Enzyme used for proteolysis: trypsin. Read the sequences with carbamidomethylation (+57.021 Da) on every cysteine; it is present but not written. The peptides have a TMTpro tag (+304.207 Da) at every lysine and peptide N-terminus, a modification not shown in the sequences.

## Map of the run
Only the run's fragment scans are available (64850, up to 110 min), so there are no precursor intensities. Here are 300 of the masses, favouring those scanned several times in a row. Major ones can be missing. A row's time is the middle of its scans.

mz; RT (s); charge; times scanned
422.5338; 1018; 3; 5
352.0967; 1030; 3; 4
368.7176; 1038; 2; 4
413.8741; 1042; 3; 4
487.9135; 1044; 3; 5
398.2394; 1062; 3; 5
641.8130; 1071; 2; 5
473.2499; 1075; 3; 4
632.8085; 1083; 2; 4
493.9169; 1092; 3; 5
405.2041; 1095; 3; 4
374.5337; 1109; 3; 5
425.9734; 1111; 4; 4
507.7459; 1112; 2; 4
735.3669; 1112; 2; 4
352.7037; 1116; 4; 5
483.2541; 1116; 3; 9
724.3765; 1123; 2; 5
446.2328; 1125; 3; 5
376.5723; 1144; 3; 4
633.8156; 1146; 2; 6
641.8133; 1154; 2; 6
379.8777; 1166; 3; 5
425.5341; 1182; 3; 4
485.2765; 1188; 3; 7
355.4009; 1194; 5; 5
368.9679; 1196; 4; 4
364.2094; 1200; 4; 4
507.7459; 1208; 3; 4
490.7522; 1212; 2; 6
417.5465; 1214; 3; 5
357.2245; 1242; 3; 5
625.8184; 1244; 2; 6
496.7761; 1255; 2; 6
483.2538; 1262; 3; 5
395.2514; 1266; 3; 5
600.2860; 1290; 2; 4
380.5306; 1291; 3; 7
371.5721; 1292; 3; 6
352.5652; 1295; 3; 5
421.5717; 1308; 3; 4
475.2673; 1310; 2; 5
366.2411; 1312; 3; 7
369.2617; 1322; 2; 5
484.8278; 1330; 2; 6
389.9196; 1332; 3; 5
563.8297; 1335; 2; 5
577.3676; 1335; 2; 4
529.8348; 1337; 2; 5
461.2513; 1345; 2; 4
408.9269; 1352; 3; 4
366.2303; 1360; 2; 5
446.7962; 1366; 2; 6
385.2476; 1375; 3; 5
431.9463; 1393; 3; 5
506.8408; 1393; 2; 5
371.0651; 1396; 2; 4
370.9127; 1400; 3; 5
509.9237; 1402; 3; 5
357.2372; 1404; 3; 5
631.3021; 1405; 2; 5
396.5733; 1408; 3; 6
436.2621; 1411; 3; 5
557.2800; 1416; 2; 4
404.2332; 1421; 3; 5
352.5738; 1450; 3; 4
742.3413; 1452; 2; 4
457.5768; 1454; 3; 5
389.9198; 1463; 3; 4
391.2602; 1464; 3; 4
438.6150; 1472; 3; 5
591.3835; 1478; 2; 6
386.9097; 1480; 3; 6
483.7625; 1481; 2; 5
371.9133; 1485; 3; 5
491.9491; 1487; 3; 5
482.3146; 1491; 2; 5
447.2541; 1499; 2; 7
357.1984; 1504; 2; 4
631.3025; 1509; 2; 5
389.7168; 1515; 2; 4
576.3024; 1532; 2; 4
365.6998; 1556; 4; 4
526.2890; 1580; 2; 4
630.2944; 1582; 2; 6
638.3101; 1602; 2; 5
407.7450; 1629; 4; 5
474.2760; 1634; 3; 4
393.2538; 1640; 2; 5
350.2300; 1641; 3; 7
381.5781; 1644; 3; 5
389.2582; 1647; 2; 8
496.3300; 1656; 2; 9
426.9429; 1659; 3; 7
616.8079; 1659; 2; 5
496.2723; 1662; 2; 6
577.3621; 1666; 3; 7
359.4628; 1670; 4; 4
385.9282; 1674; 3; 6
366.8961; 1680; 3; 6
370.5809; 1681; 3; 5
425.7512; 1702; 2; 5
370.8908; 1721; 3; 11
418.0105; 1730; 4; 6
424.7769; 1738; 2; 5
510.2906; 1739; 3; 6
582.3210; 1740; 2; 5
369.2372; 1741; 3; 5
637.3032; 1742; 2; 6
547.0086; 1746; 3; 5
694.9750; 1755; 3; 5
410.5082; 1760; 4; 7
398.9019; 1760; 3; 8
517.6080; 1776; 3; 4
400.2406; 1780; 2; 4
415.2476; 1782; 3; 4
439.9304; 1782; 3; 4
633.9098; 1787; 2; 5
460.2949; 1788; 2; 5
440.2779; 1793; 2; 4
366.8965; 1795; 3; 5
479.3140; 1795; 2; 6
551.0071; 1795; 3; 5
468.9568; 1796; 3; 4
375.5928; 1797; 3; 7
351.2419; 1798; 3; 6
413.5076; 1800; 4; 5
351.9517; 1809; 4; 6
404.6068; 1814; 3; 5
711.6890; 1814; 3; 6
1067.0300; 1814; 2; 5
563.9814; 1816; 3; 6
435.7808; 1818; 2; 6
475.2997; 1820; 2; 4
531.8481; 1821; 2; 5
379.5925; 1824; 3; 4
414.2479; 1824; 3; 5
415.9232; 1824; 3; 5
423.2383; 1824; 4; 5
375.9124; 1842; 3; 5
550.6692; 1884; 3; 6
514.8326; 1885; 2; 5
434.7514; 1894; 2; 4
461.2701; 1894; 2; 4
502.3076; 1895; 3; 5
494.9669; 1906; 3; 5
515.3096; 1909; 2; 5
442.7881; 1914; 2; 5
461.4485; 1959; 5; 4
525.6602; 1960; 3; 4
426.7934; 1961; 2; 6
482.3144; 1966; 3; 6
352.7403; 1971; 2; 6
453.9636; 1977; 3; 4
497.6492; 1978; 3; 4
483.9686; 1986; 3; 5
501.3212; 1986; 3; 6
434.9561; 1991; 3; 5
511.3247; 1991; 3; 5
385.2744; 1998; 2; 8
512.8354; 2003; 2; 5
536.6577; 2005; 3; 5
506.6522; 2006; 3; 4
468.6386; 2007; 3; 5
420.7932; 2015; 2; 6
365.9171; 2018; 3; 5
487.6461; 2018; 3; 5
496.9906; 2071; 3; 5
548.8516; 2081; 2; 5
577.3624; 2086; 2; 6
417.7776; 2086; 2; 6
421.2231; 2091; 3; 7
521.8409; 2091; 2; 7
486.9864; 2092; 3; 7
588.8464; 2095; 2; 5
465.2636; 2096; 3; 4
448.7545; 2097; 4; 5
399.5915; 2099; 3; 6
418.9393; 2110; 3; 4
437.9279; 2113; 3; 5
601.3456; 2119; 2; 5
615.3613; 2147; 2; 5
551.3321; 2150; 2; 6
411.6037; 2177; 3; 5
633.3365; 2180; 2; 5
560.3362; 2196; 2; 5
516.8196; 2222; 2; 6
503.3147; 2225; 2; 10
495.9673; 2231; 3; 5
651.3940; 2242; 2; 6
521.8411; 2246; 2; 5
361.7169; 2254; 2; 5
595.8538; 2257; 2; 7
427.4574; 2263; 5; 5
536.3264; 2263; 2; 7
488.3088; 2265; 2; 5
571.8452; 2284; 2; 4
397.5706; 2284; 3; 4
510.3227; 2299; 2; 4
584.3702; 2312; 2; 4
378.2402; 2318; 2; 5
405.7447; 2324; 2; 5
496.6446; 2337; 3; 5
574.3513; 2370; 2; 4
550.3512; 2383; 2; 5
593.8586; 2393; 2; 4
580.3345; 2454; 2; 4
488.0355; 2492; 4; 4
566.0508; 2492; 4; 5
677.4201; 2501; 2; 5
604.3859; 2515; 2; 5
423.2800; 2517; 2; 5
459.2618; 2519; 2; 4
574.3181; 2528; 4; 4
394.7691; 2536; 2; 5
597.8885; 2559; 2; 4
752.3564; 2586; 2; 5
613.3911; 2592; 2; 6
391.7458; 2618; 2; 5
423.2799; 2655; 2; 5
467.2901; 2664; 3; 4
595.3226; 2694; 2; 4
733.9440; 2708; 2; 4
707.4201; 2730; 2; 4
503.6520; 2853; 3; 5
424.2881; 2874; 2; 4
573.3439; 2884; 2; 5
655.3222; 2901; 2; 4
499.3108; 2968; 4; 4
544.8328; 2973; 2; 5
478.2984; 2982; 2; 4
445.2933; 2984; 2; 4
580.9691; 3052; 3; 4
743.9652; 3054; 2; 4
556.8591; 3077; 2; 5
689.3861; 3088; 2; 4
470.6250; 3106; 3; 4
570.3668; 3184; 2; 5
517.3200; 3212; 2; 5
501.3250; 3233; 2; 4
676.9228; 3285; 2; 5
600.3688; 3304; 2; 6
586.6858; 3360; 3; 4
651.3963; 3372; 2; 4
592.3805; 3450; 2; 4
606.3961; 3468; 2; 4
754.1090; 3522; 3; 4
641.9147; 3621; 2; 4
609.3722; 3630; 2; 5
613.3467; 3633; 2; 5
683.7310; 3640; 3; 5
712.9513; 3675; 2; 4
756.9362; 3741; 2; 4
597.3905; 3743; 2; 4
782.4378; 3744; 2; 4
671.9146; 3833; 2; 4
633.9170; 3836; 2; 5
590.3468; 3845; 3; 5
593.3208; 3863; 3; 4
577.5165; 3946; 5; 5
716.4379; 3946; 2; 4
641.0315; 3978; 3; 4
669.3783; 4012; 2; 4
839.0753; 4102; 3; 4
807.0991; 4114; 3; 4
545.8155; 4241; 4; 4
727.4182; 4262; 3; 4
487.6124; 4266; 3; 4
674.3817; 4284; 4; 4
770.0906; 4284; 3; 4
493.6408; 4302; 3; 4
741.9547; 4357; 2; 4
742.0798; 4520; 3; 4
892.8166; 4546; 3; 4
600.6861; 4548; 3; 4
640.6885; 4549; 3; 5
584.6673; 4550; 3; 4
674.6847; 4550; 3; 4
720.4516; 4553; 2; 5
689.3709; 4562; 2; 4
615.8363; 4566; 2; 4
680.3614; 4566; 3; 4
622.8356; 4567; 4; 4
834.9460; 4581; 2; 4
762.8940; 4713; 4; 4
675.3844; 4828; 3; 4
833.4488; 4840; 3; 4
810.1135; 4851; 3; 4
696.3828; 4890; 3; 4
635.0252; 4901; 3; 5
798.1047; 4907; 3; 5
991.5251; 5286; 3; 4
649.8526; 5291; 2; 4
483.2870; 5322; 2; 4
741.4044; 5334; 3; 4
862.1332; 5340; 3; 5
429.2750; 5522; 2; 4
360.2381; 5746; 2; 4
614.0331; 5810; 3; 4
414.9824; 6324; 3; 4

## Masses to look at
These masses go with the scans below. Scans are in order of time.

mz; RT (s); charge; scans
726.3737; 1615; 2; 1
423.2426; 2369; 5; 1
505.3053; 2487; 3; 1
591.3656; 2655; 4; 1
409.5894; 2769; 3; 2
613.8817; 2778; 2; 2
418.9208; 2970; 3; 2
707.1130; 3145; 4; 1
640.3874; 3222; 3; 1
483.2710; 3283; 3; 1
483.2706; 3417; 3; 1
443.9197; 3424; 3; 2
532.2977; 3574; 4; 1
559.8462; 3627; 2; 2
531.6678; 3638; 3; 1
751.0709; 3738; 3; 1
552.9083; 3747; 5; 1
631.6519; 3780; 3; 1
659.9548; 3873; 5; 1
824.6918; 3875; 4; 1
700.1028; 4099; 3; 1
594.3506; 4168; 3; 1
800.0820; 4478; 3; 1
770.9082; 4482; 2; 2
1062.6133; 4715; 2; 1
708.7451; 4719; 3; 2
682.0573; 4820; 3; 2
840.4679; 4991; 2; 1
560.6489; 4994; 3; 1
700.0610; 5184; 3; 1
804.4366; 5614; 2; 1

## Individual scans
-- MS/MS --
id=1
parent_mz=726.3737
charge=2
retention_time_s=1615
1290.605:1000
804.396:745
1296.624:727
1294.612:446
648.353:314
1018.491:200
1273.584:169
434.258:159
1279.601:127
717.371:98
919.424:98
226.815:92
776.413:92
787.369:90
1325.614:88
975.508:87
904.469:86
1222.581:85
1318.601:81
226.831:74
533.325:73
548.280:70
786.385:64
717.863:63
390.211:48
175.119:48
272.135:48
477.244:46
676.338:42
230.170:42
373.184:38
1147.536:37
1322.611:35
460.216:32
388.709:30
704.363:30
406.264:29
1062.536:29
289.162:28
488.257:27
Peak annotations: 175.119 y1; 289.162 y3; 390.211 y4; 477.244 y5; 548.280 y6; 676.338 y7; 804.396 y8; 919.424 y9; 460.216 y9^2+; 1018.491 y10; 434.258 b1; 533.325 b2; 648.353 b3; 776.413 b4; 904.469 b5; 975.508 b6; 1062.536 b7; 272.135 y3-NH3; 373.184 y4-NH3; 786.385 y8-H2O; 787.369 y8-NH3; 406.264 a1; 717.371 parent-H2O^2+; 717.863 parent-NH3^2+
Best hit: EVDQQASTGGR - high, 99%

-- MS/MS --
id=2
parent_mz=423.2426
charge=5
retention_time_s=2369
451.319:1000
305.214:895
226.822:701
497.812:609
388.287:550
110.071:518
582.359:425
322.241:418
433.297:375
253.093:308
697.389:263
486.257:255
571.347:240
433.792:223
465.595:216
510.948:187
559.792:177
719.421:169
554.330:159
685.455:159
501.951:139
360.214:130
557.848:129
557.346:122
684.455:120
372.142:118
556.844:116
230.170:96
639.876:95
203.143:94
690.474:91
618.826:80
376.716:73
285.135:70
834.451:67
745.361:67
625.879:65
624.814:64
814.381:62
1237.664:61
Peak annotations: 451.319 y1; 582.359 y2; 719.421 y3; 360.214 y3^2+; 834.451 y4; 486.257 y5^2+; 559.792 y6^2+; 497.812 b3^2+; 571.347 b4^2+; 639.876 b5^2+; 697.389 b6^2+; 510.948 b7^3+; 253.093 internal HD; 285.135 internal FH; 110.071 Imm-H; 305.214 whole tag
Best hit: QKEFHDHMK - high, 99%

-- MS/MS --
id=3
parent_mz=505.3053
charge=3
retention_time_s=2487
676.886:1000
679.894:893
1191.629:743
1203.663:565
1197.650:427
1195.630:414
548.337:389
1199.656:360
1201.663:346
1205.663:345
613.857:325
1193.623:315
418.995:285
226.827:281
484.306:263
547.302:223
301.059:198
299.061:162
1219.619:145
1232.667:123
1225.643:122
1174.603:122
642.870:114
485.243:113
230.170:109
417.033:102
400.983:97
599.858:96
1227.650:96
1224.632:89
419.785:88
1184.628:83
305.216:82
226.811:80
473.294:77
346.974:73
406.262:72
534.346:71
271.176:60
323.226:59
Peak annotations: 547.302 y4; 406.262 b1; 419.785 b2^2+; 484.306 b3^2+; 548.337 b4^2+; 613.857 b5^2+; 271.176 y2-NH3; 305.216 whole tag
Best hit: TKEQMIR - fairly high, 90%

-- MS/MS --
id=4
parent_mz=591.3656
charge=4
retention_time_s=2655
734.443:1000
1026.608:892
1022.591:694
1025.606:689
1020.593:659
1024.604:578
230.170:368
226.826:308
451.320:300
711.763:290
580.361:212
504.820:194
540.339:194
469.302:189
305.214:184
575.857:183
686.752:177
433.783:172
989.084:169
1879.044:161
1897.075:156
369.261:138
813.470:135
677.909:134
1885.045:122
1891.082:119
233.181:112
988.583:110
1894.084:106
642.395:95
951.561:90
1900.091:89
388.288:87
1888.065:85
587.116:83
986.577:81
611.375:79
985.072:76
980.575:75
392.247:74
Peak annotations: 451.320 y1; 580.361 y2; 642.395 y6^2+; 677.909 y7^2+; 813.470 y10^2+; 369.261 b1^2+; 433.783 b2^2+; 469.302 b3^2+; 504.820 b4^2+; 540.339 b5^2+; 575.857 b6^2+; 611.375 b7^2+; 305.214 whole tag
Best hit: KEAAAAAKEEK - high, 99%

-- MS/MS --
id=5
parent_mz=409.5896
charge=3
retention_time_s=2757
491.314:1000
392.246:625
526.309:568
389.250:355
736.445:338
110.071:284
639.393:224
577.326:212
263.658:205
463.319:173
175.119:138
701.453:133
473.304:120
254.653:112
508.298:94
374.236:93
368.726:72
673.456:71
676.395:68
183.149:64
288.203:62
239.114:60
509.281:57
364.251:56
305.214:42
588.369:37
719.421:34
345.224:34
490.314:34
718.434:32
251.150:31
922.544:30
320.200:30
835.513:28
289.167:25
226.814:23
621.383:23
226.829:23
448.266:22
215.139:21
Peak annotations: 175.119 y1; 288.203 y2; 389.250 y3; 526.309 y4; 263.658 y4^2+; 639.393 y5; 320.200 y5^2+; 736.445 y6; 368.726 y6^2+; 835.513 y7; 392.246 b1; 491.314 b2; 588.369 b3; 701.453 b4; 508.298 y4-H2O; 509.281 y4-NH3; 254.653 y4-H2O^2+; 621.383 y5-H2O; 718.434 y6-H2O; 719.421 y6-NH3; 473.304 b2-H2O; 364.251 a1; 463.319 a2; 673.456 a4; 215.139 internal TL; 239.114 internal HT; 251.150 internal LH; 110.071 Imm-H; 305.214 whole tag
Best hit: SVPLHTLR - high, 99%

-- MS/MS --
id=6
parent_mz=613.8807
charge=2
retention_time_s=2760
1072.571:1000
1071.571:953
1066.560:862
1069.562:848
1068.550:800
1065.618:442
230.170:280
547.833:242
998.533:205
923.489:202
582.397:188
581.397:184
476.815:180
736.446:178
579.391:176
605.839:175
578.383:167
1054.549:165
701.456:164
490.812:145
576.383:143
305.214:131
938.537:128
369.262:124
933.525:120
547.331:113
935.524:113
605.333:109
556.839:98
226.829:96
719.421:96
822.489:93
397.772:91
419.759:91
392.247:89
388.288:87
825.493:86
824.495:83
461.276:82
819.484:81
Same neutral mass as scan 5, at another charge and at about the same time. Shared peaks include scan 5's b1, b4 and y6.
Peak annotations: 736.446 y6; 392.247 b1; 701.456 b4; 419.759 b5^2+; 719.421 y6-NH3; 461.276 b6-H2O^2+; 305.214 whole tag
Best hit: SVPLHTLR - fairly high, 90%

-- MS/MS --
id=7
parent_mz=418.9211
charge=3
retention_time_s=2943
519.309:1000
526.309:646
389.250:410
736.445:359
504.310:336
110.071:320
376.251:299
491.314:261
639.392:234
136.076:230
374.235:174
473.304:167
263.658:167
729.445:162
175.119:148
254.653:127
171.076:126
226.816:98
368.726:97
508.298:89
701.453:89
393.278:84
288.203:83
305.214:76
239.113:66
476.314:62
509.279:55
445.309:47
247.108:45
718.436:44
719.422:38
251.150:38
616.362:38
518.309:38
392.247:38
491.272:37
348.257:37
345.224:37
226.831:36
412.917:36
Peak annotations: 175.119 y1; 288.203 y2; 389.250 y3; 526.309 y4; 263.658 y4^2+; 639.392 y5; 736.445 y6; 368.726 y6^2+; 519.309 b2; 616.362 b3; 729.445 b4; 508.298 y4-H2O; 509.279 y4-NH3; 254.653 y4-H2O^2+; 718.436 y6-H2O; 719.422 y6-NH3; 392.247 a1; 491.314 a2; 701.453 a4; 412.917 parent-H2O^3+; 239.113 internal HT; 251.150 internal LH; 110.071 Imm-H; 305.214 whole tag
Best hit: S[+27.9949]VPLHTLR - very low, 25%

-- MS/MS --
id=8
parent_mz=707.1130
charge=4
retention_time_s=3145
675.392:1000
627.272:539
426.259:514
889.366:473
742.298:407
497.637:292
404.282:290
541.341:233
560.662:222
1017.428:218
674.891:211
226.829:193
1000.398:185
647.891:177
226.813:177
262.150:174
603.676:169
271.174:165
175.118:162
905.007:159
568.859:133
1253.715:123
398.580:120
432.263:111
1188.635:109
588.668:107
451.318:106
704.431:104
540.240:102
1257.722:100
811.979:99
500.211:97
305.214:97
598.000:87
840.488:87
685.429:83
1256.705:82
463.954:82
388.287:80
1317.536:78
Peak annotations: 175.118 y1; 540.240 y4; 627.272 y5; 742.298 y6; 889.366 y7; 1017.428 y8; 1317.536 y11; 404.282 b1; 541.341 b2; 271.174 b2^2+; 568.859 b4^2+; 398.580 b5^3+; 647.891 b6^2+; 432.263 b6^3+; 704.431 b7^2+; 811.979 b9^2+; 840.488 b10^2+; 560.662 b10^3+; 905.007 b11^2+; 603.676 b11^3+; 1000.398 y8-NH3; 500.211 y8-H2O^2+; 305.214 whole tag
Best hit: VHYKGTLTNGEQFDSSYDR - high, 99%

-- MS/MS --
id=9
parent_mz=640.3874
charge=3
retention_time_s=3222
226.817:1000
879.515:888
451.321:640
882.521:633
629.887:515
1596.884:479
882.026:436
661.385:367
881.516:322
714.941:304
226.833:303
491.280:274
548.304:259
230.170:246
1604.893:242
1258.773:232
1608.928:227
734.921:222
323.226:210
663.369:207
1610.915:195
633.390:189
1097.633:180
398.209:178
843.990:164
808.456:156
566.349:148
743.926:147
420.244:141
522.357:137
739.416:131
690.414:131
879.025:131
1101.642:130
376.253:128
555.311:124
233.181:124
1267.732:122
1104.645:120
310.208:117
Peak annotations: 451.321 y1; 566.349 y2; 1258.773 y5; 629.887 y5^2+; 714.941 y7^2+; 376.253 b1; 491.280 b2; 548.304 b3; 661.385 b4; 734.921 b8^2+; 633.390 a4; 808.456 internal PYKD
Best hit: ADGLPYKDK - medium, 80%

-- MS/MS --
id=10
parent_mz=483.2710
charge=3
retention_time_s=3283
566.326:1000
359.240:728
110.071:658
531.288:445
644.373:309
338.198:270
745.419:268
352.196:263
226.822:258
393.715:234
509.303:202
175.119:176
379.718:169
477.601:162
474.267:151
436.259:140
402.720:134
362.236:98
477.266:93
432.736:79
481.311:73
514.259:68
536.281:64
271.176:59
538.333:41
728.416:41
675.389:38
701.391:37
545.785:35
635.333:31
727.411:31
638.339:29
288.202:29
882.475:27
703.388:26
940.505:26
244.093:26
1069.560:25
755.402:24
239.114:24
Peak annotations: 175.119 y1; 288.202 y2; 359.240 y3; 474.267 y4; 531.288 y5; 644.373 y6; 745.419 y7; 882.475 y8; 362.236 b1; 509.303 b2; 566.326 b3; 703.388 b4; 352.196 b4^2+; 402.720 b5^2+; 271.176 y2-NH3; 514.259 y5-NH3; 727.411 y7-H2O; 432.736 y8-H2O^2+; 393.715 b5-H2O^2+; 536.281 b8-H2O^2+; 481.311 a2; 538.333 a3; 675.389 a4; 477.266 parent-H2O^3+; 239.114 internal HT; 244.093 internal GN[+0.9840]A; 110.071 Imm-H
Best hit: GFGHTLGN[+0.9840]ALR - high, 99%

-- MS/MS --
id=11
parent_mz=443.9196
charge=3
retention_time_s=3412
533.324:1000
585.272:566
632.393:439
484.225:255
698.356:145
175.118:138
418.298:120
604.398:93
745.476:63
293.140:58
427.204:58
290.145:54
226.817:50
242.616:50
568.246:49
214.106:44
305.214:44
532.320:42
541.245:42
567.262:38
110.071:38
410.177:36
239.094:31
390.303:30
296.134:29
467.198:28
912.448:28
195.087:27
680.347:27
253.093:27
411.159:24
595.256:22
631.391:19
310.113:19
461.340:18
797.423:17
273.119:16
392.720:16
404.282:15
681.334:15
Peak annotations: 175.118 y1; 290.145 y2; 427.204 y3; 214.106 y3^2+; 484.225 y4; 242.616 y4^2+; 585.272 y5; 293.140 y5^2+; 698.356 y6; 797.423 y7; 912.448 y8; 418.298 b1; 533.324 b2; 632.393 b3; 745.476 b4; 273.119 y2-NH3; 410.177 y3-NH3; 467.198 y4-NH3; 567.262 y5-H2O; 568.246 y5-NH3; 680.347 y6-H2O; 681.334 y6-NH3; 390.303 a1; 604.398 a3; 195.087 internal GH; 253.093 internal HD; 296.134 internal TGH; 310.113 internal GHD; 411.159 internal TGHD; 110.071 Imm-H; 305.214 whole tag
Best hit: LDVLTGHDR - high, 99%

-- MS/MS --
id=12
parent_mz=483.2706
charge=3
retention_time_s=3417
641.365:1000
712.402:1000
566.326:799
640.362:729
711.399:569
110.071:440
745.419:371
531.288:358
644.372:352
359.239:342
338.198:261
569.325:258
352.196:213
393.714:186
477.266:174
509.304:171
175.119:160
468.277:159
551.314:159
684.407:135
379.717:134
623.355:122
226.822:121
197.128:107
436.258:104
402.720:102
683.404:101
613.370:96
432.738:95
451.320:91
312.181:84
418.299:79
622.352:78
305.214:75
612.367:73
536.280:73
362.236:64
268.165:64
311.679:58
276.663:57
The same precursor as scan 10, but 2 min later. The peaks in common include that scan's b3, b4^2+, b5^2+, y1, y3, y5, y6 and y7.
Peak annotations: 175.119 y1; 359.239 y3; 531.288 y5; 644.372 y6; 745.419 y7; 362.236 b1; 509.304 b2; 566.326 b3; 352.196 b4^2+; 402.720 b5^2+; 432.738 y8-H2O^2+; 393.714 b5-H2O^2+; 536.280 b8-H2O^2+; 477.266 parent-H2O^3+; 110.071 Imm-H; 305.214 whole tag
Best hit: GFGHTLGN[+0.9840]ALR - high, 98%

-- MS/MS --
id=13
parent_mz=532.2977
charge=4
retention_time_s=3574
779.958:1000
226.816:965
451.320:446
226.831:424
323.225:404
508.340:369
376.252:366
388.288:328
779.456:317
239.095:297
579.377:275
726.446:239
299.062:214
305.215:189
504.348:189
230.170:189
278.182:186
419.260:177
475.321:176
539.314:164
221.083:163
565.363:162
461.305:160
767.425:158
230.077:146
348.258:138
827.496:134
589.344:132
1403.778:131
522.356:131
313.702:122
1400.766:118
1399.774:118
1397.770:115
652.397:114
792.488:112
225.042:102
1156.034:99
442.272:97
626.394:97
Peak annotations: 451.320 y1; 508.340 y2; 579.377 y3; 726.446 y4; 827.496 y5; 419.260 b1; 305.215 whole tag
Best hit: NDLSEVSLHTFAGK - high, 99%

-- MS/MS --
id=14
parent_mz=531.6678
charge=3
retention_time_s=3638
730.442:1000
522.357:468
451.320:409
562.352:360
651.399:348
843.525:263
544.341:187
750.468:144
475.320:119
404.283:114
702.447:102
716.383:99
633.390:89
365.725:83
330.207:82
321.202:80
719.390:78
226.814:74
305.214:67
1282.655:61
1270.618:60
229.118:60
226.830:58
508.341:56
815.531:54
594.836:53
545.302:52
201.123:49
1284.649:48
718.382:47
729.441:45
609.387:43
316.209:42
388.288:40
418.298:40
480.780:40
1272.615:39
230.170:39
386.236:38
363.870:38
Peak annotations: 451.320 y1; 522.357 y2; 651.399 y3; 750.468 y4; 404.283 b1; 475.320 b2; 562.352 b3; 730.442 b5; 843.525 b6; 633.390 y3-H2O; 544.341 b3-H2O; 702.447 a5; 815.531 a6; 201.123 internal VE-CO; 229.118 internal VE; 305.214 whole tag
Best hit: VASPAIVEAK - high, 99%

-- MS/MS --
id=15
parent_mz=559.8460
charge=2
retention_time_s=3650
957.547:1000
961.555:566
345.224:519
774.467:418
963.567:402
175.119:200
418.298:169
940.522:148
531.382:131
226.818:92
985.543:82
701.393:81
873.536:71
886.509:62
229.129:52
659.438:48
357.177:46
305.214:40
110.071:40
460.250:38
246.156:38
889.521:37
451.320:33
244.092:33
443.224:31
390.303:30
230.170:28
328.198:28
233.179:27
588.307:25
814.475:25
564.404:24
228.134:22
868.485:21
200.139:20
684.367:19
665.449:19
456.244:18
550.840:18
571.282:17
Peak annotations: 175.119 y1; 246.156 y2; 345.224 y3; 460.250 y4; 588.307 y5; 701.393 y6; 418.298 b1; 531.382 b2; 659.438 b3; 774.467 b4; 873.536 b5; 229.129 y2-NH3; 328.198 y3-NH3; 443.224 y4-NH3; 571.282 y5-NH3; 684.367 y6-NH3; 390.303 a1; 550.840 parent-H2O^2+; 244.092 internal QD; 357.177 internal LQD; 456.244 internal LQDV; 305.214 whole tag
Best hit: LLQDVAR - high, 99%

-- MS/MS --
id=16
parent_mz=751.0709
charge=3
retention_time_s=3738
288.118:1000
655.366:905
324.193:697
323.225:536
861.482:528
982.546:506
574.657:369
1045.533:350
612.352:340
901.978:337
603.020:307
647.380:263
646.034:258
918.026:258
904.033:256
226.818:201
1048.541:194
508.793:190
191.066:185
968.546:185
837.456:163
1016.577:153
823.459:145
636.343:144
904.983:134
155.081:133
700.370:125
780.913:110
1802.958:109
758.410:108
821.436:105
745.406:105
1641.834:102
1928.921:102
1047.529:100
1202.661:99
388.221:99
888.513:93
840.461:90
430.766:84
Peak annotations: none
Best hit: unassigned

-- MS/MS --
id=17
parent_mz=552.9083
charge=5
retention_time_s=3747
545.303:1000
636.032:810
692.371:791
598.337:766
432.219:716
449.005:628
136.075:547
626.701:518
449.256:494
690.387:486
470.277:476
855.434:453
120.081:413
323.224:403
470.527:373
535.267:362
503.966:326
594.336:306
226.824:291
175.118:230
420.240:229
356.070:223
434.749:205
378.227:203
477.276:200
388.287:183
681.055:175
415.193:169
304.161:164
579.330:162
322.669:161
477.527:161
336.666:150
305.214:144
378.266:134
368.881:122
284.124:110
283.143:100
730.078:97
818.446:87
Peak annotations: none
Best hit: unassigned

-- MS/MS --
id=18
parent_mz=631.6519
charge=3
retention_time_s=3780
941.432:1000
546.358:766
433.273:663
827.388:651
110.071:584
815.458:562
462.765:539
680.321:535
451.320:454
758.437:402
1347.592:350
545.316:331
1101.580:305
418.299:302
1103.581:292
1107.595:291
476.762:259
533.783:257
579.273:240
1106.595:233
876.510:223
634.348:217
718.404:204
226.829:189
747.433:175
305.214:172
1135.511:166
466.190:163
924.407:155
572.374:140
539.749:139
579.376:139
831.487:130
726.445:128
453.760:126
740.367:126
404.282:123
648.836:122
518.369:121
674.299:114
Peak annotations: 466.190 y3; 579.273 y4; 680.321 y5; 827.388 y6; 941.432 y7; 539.749 y8^2+; 1135.511 y9; 1347.592 y11; 674.299 y11^2+; 433.273 b1; 546.358 b2; 758.437 b4; 815.458 b5; 476.762 b6^2+; 533.783 b7^2+; 924.407 y7-NH3; 648.836 b9-H2O^2+; 110.071 Imm-H; 305.214 whole tag
Best hit: QLPDGHNFTLMCR - high, 99%

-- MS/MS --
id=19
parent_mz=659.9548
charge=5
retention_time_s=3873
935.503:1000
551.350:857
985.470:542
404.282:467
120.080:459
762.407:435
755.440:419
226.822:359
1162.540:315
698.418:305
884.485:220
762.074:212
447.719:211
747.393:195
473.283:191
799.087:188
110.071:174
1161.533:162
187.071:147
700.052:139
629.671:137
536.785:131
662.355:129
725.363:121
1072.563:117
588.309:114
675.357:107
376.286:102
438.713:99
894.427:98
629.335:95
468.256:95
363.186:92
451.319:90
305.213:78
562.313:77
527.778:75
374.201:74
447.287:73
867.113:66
Peak annotations: 473.283 y4; 588.309 y5; 725.363 y6; 363.186 y6^2+; 935.503 y8; 468.256 y8^2+; 1072.563 y9; 536.785 y9^2+; 629.335 y13^3+; 662.355 y14^3+; 700.052 y15^3+; 762.074 y17^3+; 404.282 b1; 551.350 b2; 698.418 b3; 755.440 b4; 884.485 b5; 527.778 y9-H2O^2+; 376.286 a1; 187.071 internal GE; 110.071 Imm-H; 120.080 Imm-F; 305.213 whole tag; 629.671 y13^3+ isotope; 762.407 y17^3+ isotope
Best hit: VFFGEQGELVKDEHHPLHDLNAR - high, 99%

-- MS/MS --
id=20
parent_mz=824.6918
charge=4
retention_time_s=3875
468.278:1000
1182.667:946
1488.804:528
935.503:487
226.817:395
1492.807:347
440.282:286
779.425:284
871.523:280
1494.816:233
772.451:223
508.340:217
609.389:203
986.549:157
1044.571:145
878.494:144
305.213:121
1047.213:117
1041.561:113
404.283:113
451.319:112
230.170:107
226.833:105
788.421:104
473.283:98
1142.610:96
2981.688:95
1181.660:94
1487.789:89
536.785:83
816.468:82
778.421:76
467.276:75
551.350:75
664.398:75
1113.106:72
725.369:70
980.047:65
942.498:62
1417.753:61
Same neutral mass as scan 19, in a different charge state and at about the same time. Shared peaks include scan 19's b1, b2, y4, y6, y8 and y9^2+.
Peak annotations: 473.283 y4; 725.369 y6; 935.503 y8; 536.785 y9^2+; 1142.610 y17^2+; 404.283 b1; 551.350 b2; 305.213 whole tag
Best hit: VFFGEQGELVKDEHHPLHDLNAR - fairly high, 90%
Probable second peptide in the scan: YPVDVYTGK (2+), giving 451.319 y1; 508.340 y2; 609.389 y3; 664.398 b3; 772.451 y4; 779.425 b4; 871.523 y5; 878.494 b5; 986.549 y6; 1041.561 b6; 1182.667 y8

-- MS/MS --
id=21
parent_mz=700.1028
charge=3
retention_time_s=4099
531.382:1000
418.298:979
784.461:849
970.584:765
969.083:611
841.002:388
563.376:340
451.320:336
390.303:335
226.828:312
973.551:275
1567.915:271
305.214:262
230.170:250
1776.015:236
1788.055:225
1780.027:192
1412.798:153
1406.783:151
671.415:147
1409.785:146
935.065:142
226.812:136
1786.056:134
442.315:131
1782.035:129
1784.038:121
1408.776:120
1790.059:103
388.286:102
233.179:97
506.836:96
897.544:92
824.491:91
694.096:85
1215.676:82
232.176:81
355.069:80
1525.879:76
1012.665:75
Peak annotations: 451.320 y1; 442.315 y2^2+; 1012.665 y3; 506.836 y3^2+; 563.376 y4^2+; 671.415 y6^2+; 1567.915 y8; 784.461 y8^2+; 841.002 y9^2+; 418.298 b1; 531.382 b2; 973.551 b6; 1215.676 b8; 824.491 b9^2+; 390.303 a1; 694.096 parent-H2O^3+; 305.214 whole tag
Best hit: ILPETDLEKK - high, 99%

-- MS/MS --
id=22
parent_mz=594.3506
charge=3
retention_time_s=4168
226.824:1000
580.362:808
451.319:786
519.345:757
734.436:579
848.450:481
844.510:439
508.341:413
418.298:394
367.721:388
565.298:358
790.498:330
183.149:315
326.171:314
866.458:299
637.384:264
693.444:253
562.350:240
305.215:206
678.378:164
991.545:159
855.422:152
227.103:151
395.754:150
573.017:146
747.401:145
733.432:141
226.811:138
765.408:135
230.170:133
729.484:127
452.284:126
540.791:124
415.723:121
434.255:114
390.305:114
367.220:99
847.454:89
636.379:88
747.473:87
Peak annotations: 451.319 y1; 580.362 y2; 693.444 y3; 790.498 y4; 395.754 y4^2+; 418.298 b1; 519.345 b2; 729.484 b4; 844.510 b5; 991.545 b6; 562.350 y2-H2O; 390.305 a1; 573.017 parent-CH4SO^3+; 326.171 internal PLD; 305.215 whole tag
Best hit: ITPLDM[+15.9949]PIEK - medium, 65% or LTPLDM[+15.9949]PIEK - very low, 35%
Probable second peptide in the scan: EMLSTLAPEGK (3+), giving 508.341 y2; 565.298 b2; 637.384 y3; 678.378 b3; 734.436 y4; 765.408 b4; 866.458 b5

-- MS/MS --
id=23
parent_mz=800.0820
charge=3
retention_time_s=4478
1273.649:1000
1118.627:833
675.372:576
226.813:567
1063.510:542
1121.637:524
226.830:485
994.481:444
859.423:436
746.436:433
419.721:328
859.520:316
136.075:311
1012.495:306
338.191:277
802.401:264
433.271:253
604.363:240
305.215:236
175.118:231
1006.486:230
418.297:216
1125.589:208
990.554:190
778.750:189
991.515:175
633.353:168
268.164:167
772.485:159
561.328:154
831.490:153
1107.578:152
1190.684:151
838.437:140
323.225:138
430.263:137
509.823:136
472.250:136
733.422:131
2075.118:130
Peak annotations: 175.118 y1; 802.401 y7; 859.423 y8; 1006.486 y9; 1063.510 y10; 1273.649 y12; 433.271 b1; 561.328 b2; 675.372 b3; 838.437 b4; 1012.495 b6; 1125.589 b7; 994.481 b6-H2O; 1107.578 b7-H2O; 268.164 internal PLG; 472.250 internal PLGFG; 136.075 Imm-Y; 305.215 whole tag
Best hit: QQNYSSLPLGFGPVQSTDR - high, 99%

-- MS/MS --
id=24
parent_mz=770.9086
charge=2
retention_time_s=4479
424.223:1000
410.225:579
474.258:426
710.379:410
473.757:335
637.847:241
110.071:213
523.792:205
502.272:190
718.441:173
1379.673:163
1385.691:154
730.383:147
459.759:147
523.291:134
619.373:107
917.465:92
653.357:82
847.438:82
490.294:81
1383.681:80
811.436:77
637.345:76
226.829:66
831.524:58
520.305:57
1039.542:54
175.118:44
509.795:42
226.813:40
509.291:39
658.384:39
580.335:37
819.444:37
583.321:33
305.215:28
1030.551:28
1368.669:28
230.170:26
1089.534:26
Peak annotations: 175.118 y1; 502.272 y4; 730.383 y6; 1089.534 y9; 583.321 b2; 811.436 b4; 1039.542 b6; 305.215 whole tag
Best hit: FMIDIDQAQR - fairly high, 90%
Probable second peptide in the scan: NTVVIM[+15.9949]TSNLGSDLIQER (3+), giving 520.305 b2; 619.373 b3; 658.384 y5; 718.441 b4; 831.524 b5; 917.465 y8; 1030.551 y9

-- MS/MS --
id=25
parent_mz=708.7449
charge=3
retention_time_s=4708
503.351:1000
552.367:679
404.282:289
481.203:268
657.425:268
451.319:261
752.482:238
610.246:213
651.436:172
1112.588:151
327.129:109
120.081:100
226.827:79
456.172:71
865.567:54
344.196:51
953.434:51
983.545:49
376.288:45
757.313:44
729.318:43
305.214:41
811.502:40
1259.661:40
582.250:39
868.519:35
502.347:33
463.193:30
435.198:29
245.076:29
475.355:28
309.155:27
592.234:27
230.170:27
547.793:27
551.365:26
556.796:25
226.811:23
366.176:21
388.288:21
Peak annotations: 451.319 y1; 552.367 y2; 651.436 y3; 752.482 y4; 865.567 y5; 404.282 b1; 503.351 b2; 657.425 b4; 811.502 b6; 868.519 b7; 983.545 b8; 1112.588 b9; 1259.661 b10; 376.288 a1; 475.355 a2; 245.076 internal DE; 309.155 internal PGPG; 327.129 internal PGGD; 366.176 internal PGPGG; 456.172 internal PGGDE; 481.203 internal PGPGGD; 120.081 Imm-F; 305.214 whole tag
Best hit: VVPGPGGDEFLTVTK - high, 99%

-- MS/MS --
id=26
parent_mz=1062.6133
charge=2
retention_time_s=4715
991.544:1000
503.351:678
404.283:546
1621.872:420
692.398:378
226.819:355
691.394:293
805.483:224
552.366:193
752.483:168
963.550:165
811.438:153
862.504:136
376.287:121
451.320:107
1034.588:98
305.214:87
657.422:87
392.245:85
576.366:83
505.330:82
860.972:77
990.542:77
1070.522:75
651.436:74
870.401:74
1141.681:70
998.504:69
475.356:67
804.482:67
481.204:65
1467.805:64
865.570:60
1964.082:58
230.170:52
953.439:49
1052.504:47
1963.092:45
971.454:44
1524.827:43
Same neutral mass as scan 25, at another charge and at about the same time. The peaks in common include scan 25's b1, b2, b4, y1, y2, y3, y4 and y5.
Peak annotations: 451.320 y1; 552.366 y2; 651.436 y3; 752.483 y4; 865.570 y5; 1141.681 y7; 1467.805 y11; 1524.827 y12; 1621.872 y13; 811.438 y13^2+; 860.972 y14^2+; 404.283 b1; 503.351 b2; 657.422 b4; 376.287 a1; 475.356 a2; 481.204 internal PGPGGD; 305.214 whole tag
Best hit: VVPGPGGDEFLTVTK - high, 99%

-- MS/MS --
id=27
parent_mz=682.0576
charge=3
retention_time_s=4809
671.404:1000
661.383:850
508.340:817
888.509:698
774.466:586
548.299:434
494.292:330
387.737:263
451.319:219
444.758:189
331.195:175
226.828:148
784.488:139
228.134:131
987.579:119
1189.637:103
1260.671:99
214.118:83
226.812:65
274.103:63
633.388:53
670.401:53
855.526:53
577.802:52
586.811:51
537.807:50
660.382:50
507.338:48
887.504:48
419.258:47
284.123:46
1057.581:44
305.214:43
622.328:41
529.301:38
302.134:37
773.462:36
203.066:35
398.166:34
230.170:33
Peak annotations: 451.319 y1; 508.340 y2; 671.404 y3; 784.488 y4; 855.526 y5; 1057.581 y7; 419.258 b1; 548.299 b2; 661.383 b3; 774.466 b4; 888.509 b5; 987.579 b6; 1189.637 b8; 1260.671 b9; 633.388 a3; 203.066 internal SD; 214.118 internal NV; 228.134 internal LN; 274.103 internal SDA; 284.123 internal VSD-H2O; 302.134 internal VSD; 305.214 whole tag
Best hit: NEILNVSDAIYGK - high, 99%

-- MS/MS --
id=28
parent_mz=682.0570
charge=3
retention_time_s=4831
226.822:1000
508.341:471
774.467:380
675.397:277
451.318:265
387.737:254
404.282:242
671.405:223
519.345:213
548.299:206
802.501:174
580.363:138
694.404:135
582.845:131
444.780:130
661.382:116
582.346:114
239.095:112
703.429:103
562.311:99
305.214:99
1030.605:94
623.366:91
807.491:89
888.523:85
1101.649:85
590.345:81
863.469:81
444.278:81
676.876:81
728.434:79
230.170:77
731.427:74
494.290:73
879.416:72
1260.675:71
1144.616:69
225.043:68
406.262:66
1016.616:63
The same precursor as scan 27 and at about the same time. Recurring here: that scan's b2, b3, b4, b9, y1, y2 and y3.
Peak annotations: 451.318 y1; 508.341 y2; 671.405 y3; 548.299 b2; 661.382 b3; 774.467 b4; 1260.675 b9; 305.214 whole tag
Best hit: NEILNVSDAIYGK - high, 99%
Probable second peptide in the scan: GAEIVLAGYGIADGK (3+), giving 562.311 b3; 623.366 y3; 675.397 b4; 694.404 y4; 807.491 y5

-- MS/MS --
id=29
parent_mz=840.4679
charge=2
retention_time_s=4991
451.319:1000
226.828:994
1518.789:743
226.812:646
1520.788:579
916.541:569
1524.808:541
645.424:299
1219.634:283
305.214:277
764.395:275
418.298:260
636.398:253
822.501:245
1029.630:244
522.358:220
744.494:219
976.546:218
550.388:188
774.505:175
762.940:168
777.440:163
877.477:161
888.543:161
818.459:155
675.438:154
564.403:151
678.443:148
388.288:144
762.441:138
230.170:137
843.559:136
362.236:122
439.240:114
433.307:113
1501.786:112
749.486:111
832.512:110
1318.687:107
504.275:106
Peak annotations: 504.275 y4; 916.541 y8; 1219.634 y11; 1318.687 y12; 362.236 b1; 764.395 b5; 877.477 b6; 976.546 b7; 433.307 a2; 305.214 whole tag
Best hit: GVGMDIVLSTVER - high, 99%

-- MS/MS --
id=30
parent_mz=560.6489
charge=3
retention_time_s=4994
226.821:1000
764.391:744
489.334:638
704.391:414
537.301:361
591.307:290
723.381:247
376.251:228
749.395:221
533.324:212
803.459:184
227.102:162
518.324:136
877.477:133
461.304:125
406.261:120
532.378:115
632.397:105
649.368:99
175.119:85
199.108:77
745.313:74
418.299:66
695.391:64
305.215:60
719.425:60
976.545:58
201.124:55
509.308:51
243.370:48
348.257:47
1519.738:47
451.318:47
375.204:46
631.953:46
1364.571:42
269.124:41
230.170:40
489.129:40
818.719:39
Same neutral mass as scan 29, in a different charge state and at about the same time. Recurring here: scan 29's b5, b6 and b7.
Peak annotations: 175.119 y1; 591.307 y5; 704.391 y6; 803.459 y7; 461.304 b2; 518.324 b3; 649.368 b4; 764.391 b5; 877.477 b6; 976.545 b7; 305.215 whole tag
Best hit: GVGMDIVLSTVER - high, 99%

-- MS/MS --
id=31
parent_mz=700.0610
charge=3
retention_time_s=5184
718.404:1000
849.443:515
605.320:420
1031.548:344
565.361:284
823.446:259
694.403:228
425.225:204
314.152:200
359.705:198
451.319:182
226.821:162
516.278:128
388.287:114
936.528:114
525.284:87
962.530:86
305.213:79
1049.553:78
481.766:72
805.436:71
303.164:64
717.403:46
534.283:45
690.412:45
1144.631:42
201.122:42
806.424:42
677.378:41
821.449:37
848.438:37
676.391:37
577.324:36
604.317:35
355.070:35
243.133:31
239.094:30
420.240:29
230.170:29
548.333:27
Peak annotations: 451.319 y1; 565.361 y2; 694.403 y3; 823.446 y4; 936.528 y5; 420.240 b1; 534.283 b2; 605.320 b3; 718.404 b4; 849.443 b5; 962.530 b6; 1049.553 b7; 548.333 y2-NH3; 676.391 y3-H2O; 677.378 y3-NH3; 805.436 y4-H2O; 806.424 y4-NH3; 516.278 b2-H2O; 1031.548 b7-H2O; 1144.631 b8-H2O; 577.324 a3; 690.412 a4; 821.449 a5; 201.122 internal LS; 243.133 internal LE; 305.213 whole tag
Best hit: DNALMLSLLEENK - high, 99%

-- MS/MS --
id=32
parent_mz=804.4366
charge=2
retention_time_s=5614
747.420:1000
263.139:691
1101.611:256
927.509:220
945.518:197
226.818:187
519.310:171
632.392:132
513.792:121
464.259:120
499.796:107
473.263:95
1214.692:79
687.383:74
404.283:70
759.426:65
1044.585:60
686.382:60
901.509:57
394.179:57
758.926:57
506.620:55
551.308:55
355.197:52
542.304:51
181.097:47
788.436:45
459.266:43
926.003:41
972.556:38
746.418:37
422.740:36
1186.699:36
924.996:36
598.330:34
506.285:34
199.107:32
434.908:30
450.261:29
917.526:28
Peak annotations: 263.139 y2; 394.179 y3; 404.283 b1; 519.310 b2; 632.392 b3; 747.420 b4; 945.518 b6; 1044.585 b7; 1101.611 b8; 1214.692 b9; 927.509 b6-H2O; 917.526 a6; 1186.699 a9; 181.097 internal PT-H2O; 199.107 internal PT; 355.197 internal PTVG
Best hit: VDIDPTVGLMPF - high, 99%

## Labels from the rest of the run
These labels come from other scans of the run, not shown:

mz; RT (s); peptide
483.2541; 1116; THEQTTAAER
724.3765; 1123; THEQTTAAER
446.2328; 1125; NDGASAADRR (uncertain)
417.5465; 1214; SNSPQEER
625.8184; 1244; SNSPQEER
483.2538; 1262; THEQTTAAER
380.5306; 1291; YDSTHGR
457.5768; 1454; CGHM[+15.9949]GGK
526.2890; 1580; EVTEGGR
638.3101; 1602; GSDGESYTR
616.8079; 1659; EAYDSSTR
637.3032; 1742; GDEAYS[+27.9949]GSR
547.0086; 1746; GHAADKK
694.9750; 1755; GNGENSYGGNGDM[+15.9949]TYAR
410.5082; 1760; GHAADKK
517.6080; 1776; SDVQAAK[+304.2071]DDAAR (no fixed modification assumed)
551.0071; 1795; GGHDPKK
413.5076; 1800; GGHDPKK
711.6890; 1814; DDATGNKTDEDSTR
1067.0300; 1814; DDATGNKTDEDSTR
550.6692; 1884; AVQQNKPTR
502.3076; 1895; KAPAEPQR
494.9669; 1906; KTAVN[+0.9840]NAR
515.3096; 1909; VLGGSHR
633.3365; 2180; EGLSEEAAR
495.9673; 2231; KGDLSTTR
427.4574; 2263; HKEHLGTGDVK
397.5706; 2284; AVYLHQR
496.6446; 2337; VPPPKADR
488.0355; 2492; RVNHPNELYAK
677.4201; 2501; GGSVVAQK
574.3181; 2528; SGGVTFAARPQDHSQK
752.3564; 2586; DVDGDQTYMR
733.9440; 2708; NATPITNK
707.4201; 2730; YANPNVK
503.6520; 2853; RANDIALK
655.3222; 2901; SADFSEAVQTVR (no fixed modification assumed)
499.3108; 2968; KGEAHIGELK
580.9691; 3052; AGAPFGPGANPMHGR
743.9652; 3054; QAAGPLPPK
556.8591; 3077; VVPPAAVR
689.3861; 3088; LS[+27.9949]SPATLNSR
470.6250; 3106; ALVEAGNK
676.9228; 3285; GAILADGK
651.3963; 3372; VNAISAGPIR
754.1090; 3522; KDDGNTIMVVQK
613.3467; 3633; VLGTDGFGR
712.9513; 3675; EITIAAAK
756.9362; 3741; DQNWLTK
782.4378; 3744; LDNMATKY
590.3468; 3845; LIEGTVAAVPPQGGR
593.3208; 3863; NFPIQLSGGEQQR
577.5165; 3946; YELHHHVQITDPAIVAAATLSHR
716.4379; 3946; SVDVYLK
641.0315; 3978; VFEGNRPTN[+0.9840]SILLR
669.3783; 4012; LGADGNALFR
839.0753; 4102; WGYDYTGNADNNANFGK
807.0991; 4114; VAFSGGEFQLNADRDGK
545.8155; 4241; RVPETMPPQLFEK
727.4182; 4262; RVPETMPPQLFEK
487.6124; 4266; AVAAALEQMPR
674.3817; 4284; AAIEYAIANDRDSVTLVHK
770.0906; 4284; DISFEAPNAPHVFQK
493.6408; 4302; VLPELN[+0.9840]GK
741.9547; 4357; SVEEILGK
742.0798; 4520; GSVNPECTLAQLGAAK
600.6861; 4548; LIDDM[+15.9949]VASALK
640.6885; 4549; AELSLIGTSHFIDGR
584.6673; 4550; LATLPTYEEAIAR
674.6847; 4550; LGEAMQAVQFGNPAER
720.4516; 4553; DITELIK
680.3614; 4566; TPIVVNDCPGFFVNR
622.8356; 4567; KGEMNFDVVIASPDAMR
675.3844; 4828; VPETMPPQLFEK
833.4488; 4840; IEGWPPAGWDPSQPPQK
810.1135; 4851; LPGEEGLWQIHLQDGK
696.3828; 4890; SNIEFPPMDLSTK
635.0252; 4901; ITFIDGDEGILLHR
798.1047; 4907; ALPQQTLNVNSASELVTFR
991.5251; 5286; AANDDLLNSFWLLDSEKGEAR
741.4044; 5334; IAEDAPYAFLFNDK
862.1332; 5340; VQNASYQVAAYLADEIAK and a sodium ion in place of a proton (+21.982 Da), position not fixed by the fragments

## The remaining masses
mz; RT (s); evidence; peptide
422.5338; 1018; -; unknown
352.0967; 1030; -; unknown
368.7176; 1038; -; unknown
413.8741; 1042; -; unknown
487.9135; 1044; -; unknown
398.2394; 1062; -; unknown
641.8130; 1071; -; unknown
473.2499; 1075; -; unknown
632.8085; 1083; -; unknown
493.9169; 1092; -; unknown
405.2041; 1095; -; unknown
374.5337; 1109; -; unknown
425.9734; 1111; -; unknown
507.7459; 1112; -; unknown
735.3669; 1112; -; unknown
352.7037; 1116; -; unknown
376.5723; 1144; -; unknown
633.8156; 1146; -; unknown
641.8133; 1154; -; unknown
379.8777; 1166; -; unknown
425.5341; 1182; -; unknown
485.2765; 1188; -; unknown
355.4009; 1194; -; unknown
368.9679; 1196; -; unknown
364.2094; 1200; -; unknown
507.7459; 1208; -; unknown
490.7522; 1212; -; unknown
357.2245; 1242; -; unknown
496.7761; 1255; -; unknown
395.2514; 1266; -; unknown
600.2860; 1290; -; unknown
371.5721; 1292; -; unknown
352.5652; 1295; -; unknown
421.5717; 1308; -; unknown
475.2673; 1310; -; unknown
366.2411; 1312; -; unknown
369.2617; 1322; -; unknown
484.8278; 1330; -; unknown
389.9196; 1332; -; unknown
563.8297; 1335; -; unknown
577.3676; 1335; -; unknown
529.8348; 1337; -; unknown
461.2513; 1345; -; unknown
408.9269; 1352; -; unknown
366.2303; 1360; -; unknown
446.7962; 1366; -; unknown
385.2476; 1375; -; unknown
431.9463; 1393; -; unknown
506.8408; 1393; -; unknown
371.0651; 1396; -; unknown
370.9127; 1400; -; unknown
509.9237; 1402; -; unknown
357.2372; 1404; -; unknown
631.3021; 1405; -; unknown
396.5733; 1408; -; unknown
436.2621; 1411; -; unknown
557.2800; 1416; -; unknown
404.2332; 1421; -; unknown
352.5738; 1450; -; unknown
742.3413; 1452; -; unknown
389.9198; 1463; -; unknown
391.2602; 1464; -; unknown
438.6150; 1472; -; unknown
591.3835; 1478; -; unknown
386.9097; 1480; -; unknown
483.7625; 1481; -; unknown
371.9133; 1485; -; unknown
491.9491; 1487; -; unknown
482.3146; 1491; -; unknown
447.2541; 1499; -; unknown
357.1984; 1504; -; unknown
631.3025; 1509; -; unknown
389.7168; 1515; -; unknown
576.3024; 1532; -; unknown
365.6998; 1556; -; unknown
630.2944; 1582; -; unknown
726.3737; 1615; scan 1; EVDQQASTGGR
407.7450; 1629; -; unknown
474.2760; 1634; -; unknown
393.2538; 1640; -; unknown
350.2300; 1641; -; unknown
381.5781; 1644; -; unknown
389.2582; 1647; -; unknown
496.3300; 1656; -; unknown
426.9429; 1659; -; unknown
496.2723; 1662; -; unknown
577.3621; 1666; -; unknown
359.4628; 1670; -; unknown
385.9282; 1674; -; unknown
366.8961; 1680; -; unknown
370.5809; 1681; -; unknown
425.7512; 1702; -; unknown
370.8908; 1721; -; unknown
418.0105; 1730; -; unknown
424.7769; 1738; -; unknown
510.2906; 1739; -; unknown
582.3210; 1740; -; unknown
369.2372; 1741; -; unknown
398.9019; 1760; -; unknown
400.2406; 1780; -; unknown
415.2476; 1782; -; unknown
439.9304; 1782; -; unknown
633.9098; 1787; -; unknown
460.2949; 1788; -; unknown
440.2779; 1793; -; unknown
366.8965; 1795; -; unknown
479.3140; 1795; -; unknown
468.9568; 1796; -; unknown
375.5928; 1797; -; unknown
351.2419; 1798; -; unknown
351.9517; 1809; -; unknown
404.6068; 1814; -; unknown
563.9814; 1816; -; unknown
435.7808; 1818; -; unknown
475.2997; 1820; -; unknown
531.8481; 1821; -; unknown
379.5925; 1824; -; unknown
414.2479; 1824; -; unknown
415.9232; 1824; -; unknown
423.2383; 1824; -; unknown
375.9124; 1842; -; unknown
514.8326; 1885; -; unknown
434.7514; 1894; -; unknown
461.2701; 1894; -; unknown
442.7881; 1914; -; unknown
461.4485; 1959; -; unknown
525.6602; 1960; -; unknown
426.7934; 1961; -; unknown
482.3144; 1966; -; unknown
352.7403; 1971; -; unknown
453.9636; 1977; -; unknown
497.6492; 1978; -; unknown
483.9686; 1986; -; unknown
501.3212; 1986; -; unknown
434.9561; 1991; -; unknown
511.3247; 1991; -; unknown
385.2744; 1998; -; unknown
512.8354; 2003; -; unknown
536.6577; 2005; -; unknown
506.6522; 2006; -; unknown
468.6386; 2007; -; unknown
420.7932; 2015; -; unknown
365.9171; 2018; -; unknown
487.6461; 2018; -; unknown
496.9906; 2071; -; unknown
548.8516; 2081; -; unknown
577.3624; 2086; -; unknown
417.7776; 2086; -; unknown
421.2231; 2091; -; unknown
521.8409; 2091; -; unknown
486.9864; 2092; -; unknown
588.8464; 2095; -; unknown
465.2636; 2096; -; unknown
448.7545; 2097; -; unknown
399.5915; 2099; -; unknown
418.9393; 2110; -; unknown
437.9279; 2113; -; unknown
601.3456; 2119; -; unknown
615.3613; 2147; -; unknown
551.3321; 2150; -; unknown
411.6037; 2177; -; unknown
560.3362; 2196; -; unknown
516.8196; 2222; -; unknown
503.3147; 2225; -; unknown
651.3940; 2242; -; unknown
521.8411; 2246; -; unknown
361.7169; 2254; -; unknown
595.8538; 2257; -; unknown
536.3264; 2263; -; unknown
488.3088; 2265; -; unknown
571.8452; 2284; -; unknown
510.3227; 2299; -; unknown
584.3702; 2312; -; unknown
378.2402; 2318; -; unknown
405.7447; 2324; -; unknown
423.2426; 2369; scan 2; QKEFHDHMK
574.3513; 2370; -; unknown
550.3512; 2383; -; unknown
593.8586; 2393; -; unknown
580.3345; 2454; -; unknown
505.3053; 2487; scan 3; TKEQMIR
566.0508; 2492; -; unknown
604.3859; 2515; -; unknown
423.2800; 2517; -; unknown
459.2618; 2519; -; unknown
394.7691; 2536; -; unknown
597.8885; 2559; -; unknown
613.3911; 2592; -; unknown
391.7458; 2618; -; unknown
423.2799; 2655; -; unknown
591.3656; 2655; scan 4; KEAAAAAKEEK
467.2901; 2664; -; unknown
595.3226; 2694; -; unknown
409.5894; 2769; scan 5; SVPLHTLR
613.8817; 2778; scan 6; SVPLHTLR
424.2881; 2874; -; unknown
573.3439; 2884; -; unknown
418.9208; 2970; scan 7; S[+27.9949]VPLHTLR (only a guess)
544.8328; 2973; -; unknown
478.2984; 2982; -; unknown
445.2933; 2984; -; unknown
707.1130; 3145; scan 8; VHYKGTLTNGEQFDSSYDR
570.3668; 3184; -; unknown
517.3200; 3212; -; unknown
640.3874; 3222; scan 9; ADGLPYKDK (uncertain)
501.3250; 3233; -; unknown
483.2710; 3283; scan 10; GFGHTLGN[+0.9840]ALR
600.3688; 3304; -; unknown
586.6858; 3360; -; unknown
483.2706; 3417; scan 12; GFGHTLGN[+0.9840]ALR
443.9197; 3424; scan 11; LDVLTGHDR
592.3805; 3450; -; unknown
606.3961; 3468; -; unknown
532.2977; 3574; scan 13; NDLSEVSLHTFAGK
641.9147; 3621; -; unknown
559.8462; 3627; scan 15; LLQDVAR
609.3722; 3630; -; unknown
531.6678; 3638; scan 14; VASPAIVEAK
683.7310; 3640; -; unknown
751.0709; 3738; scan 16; unknown
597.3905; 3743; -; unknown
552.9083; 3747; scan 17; unknown
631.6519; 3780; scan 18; QLPDGHNFTLMCR
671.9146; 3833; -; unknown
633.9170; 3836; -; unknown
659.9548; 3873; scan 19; VFFGEQGELVKDEHHPLHDLNAR
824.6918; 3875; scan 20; VFFGEQGELVKDEHHPLHDLNAR
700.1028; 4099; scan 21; ILPETDLEKK
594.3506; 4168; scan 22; ITPLDM[+15.9949]PIEK (I or L uncertain)
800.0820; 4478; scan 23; QQNYSSLPLGFGPVQSTDR
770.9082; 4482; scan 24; FMIDIDQAQR
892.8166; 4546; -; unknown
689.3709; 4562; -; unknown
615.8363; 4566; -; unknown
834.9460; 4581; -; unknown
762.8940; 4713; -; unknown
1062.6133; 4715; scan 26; VVPGPGGDEFLTVTK
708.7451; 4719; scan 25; VVPGPGGDEFLTVTK
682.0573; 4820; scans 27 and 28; NEILNVSDAIYGK
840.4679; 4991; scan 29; GVGMDIVLSTVER
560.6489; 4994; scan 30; GVGMDIVLSTVER
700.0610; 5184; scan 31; DNALMLSLLEENK
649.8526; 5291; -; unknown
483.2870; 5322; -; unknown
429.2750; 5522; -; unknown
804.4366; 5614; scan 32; VDIDPTVGLMPF
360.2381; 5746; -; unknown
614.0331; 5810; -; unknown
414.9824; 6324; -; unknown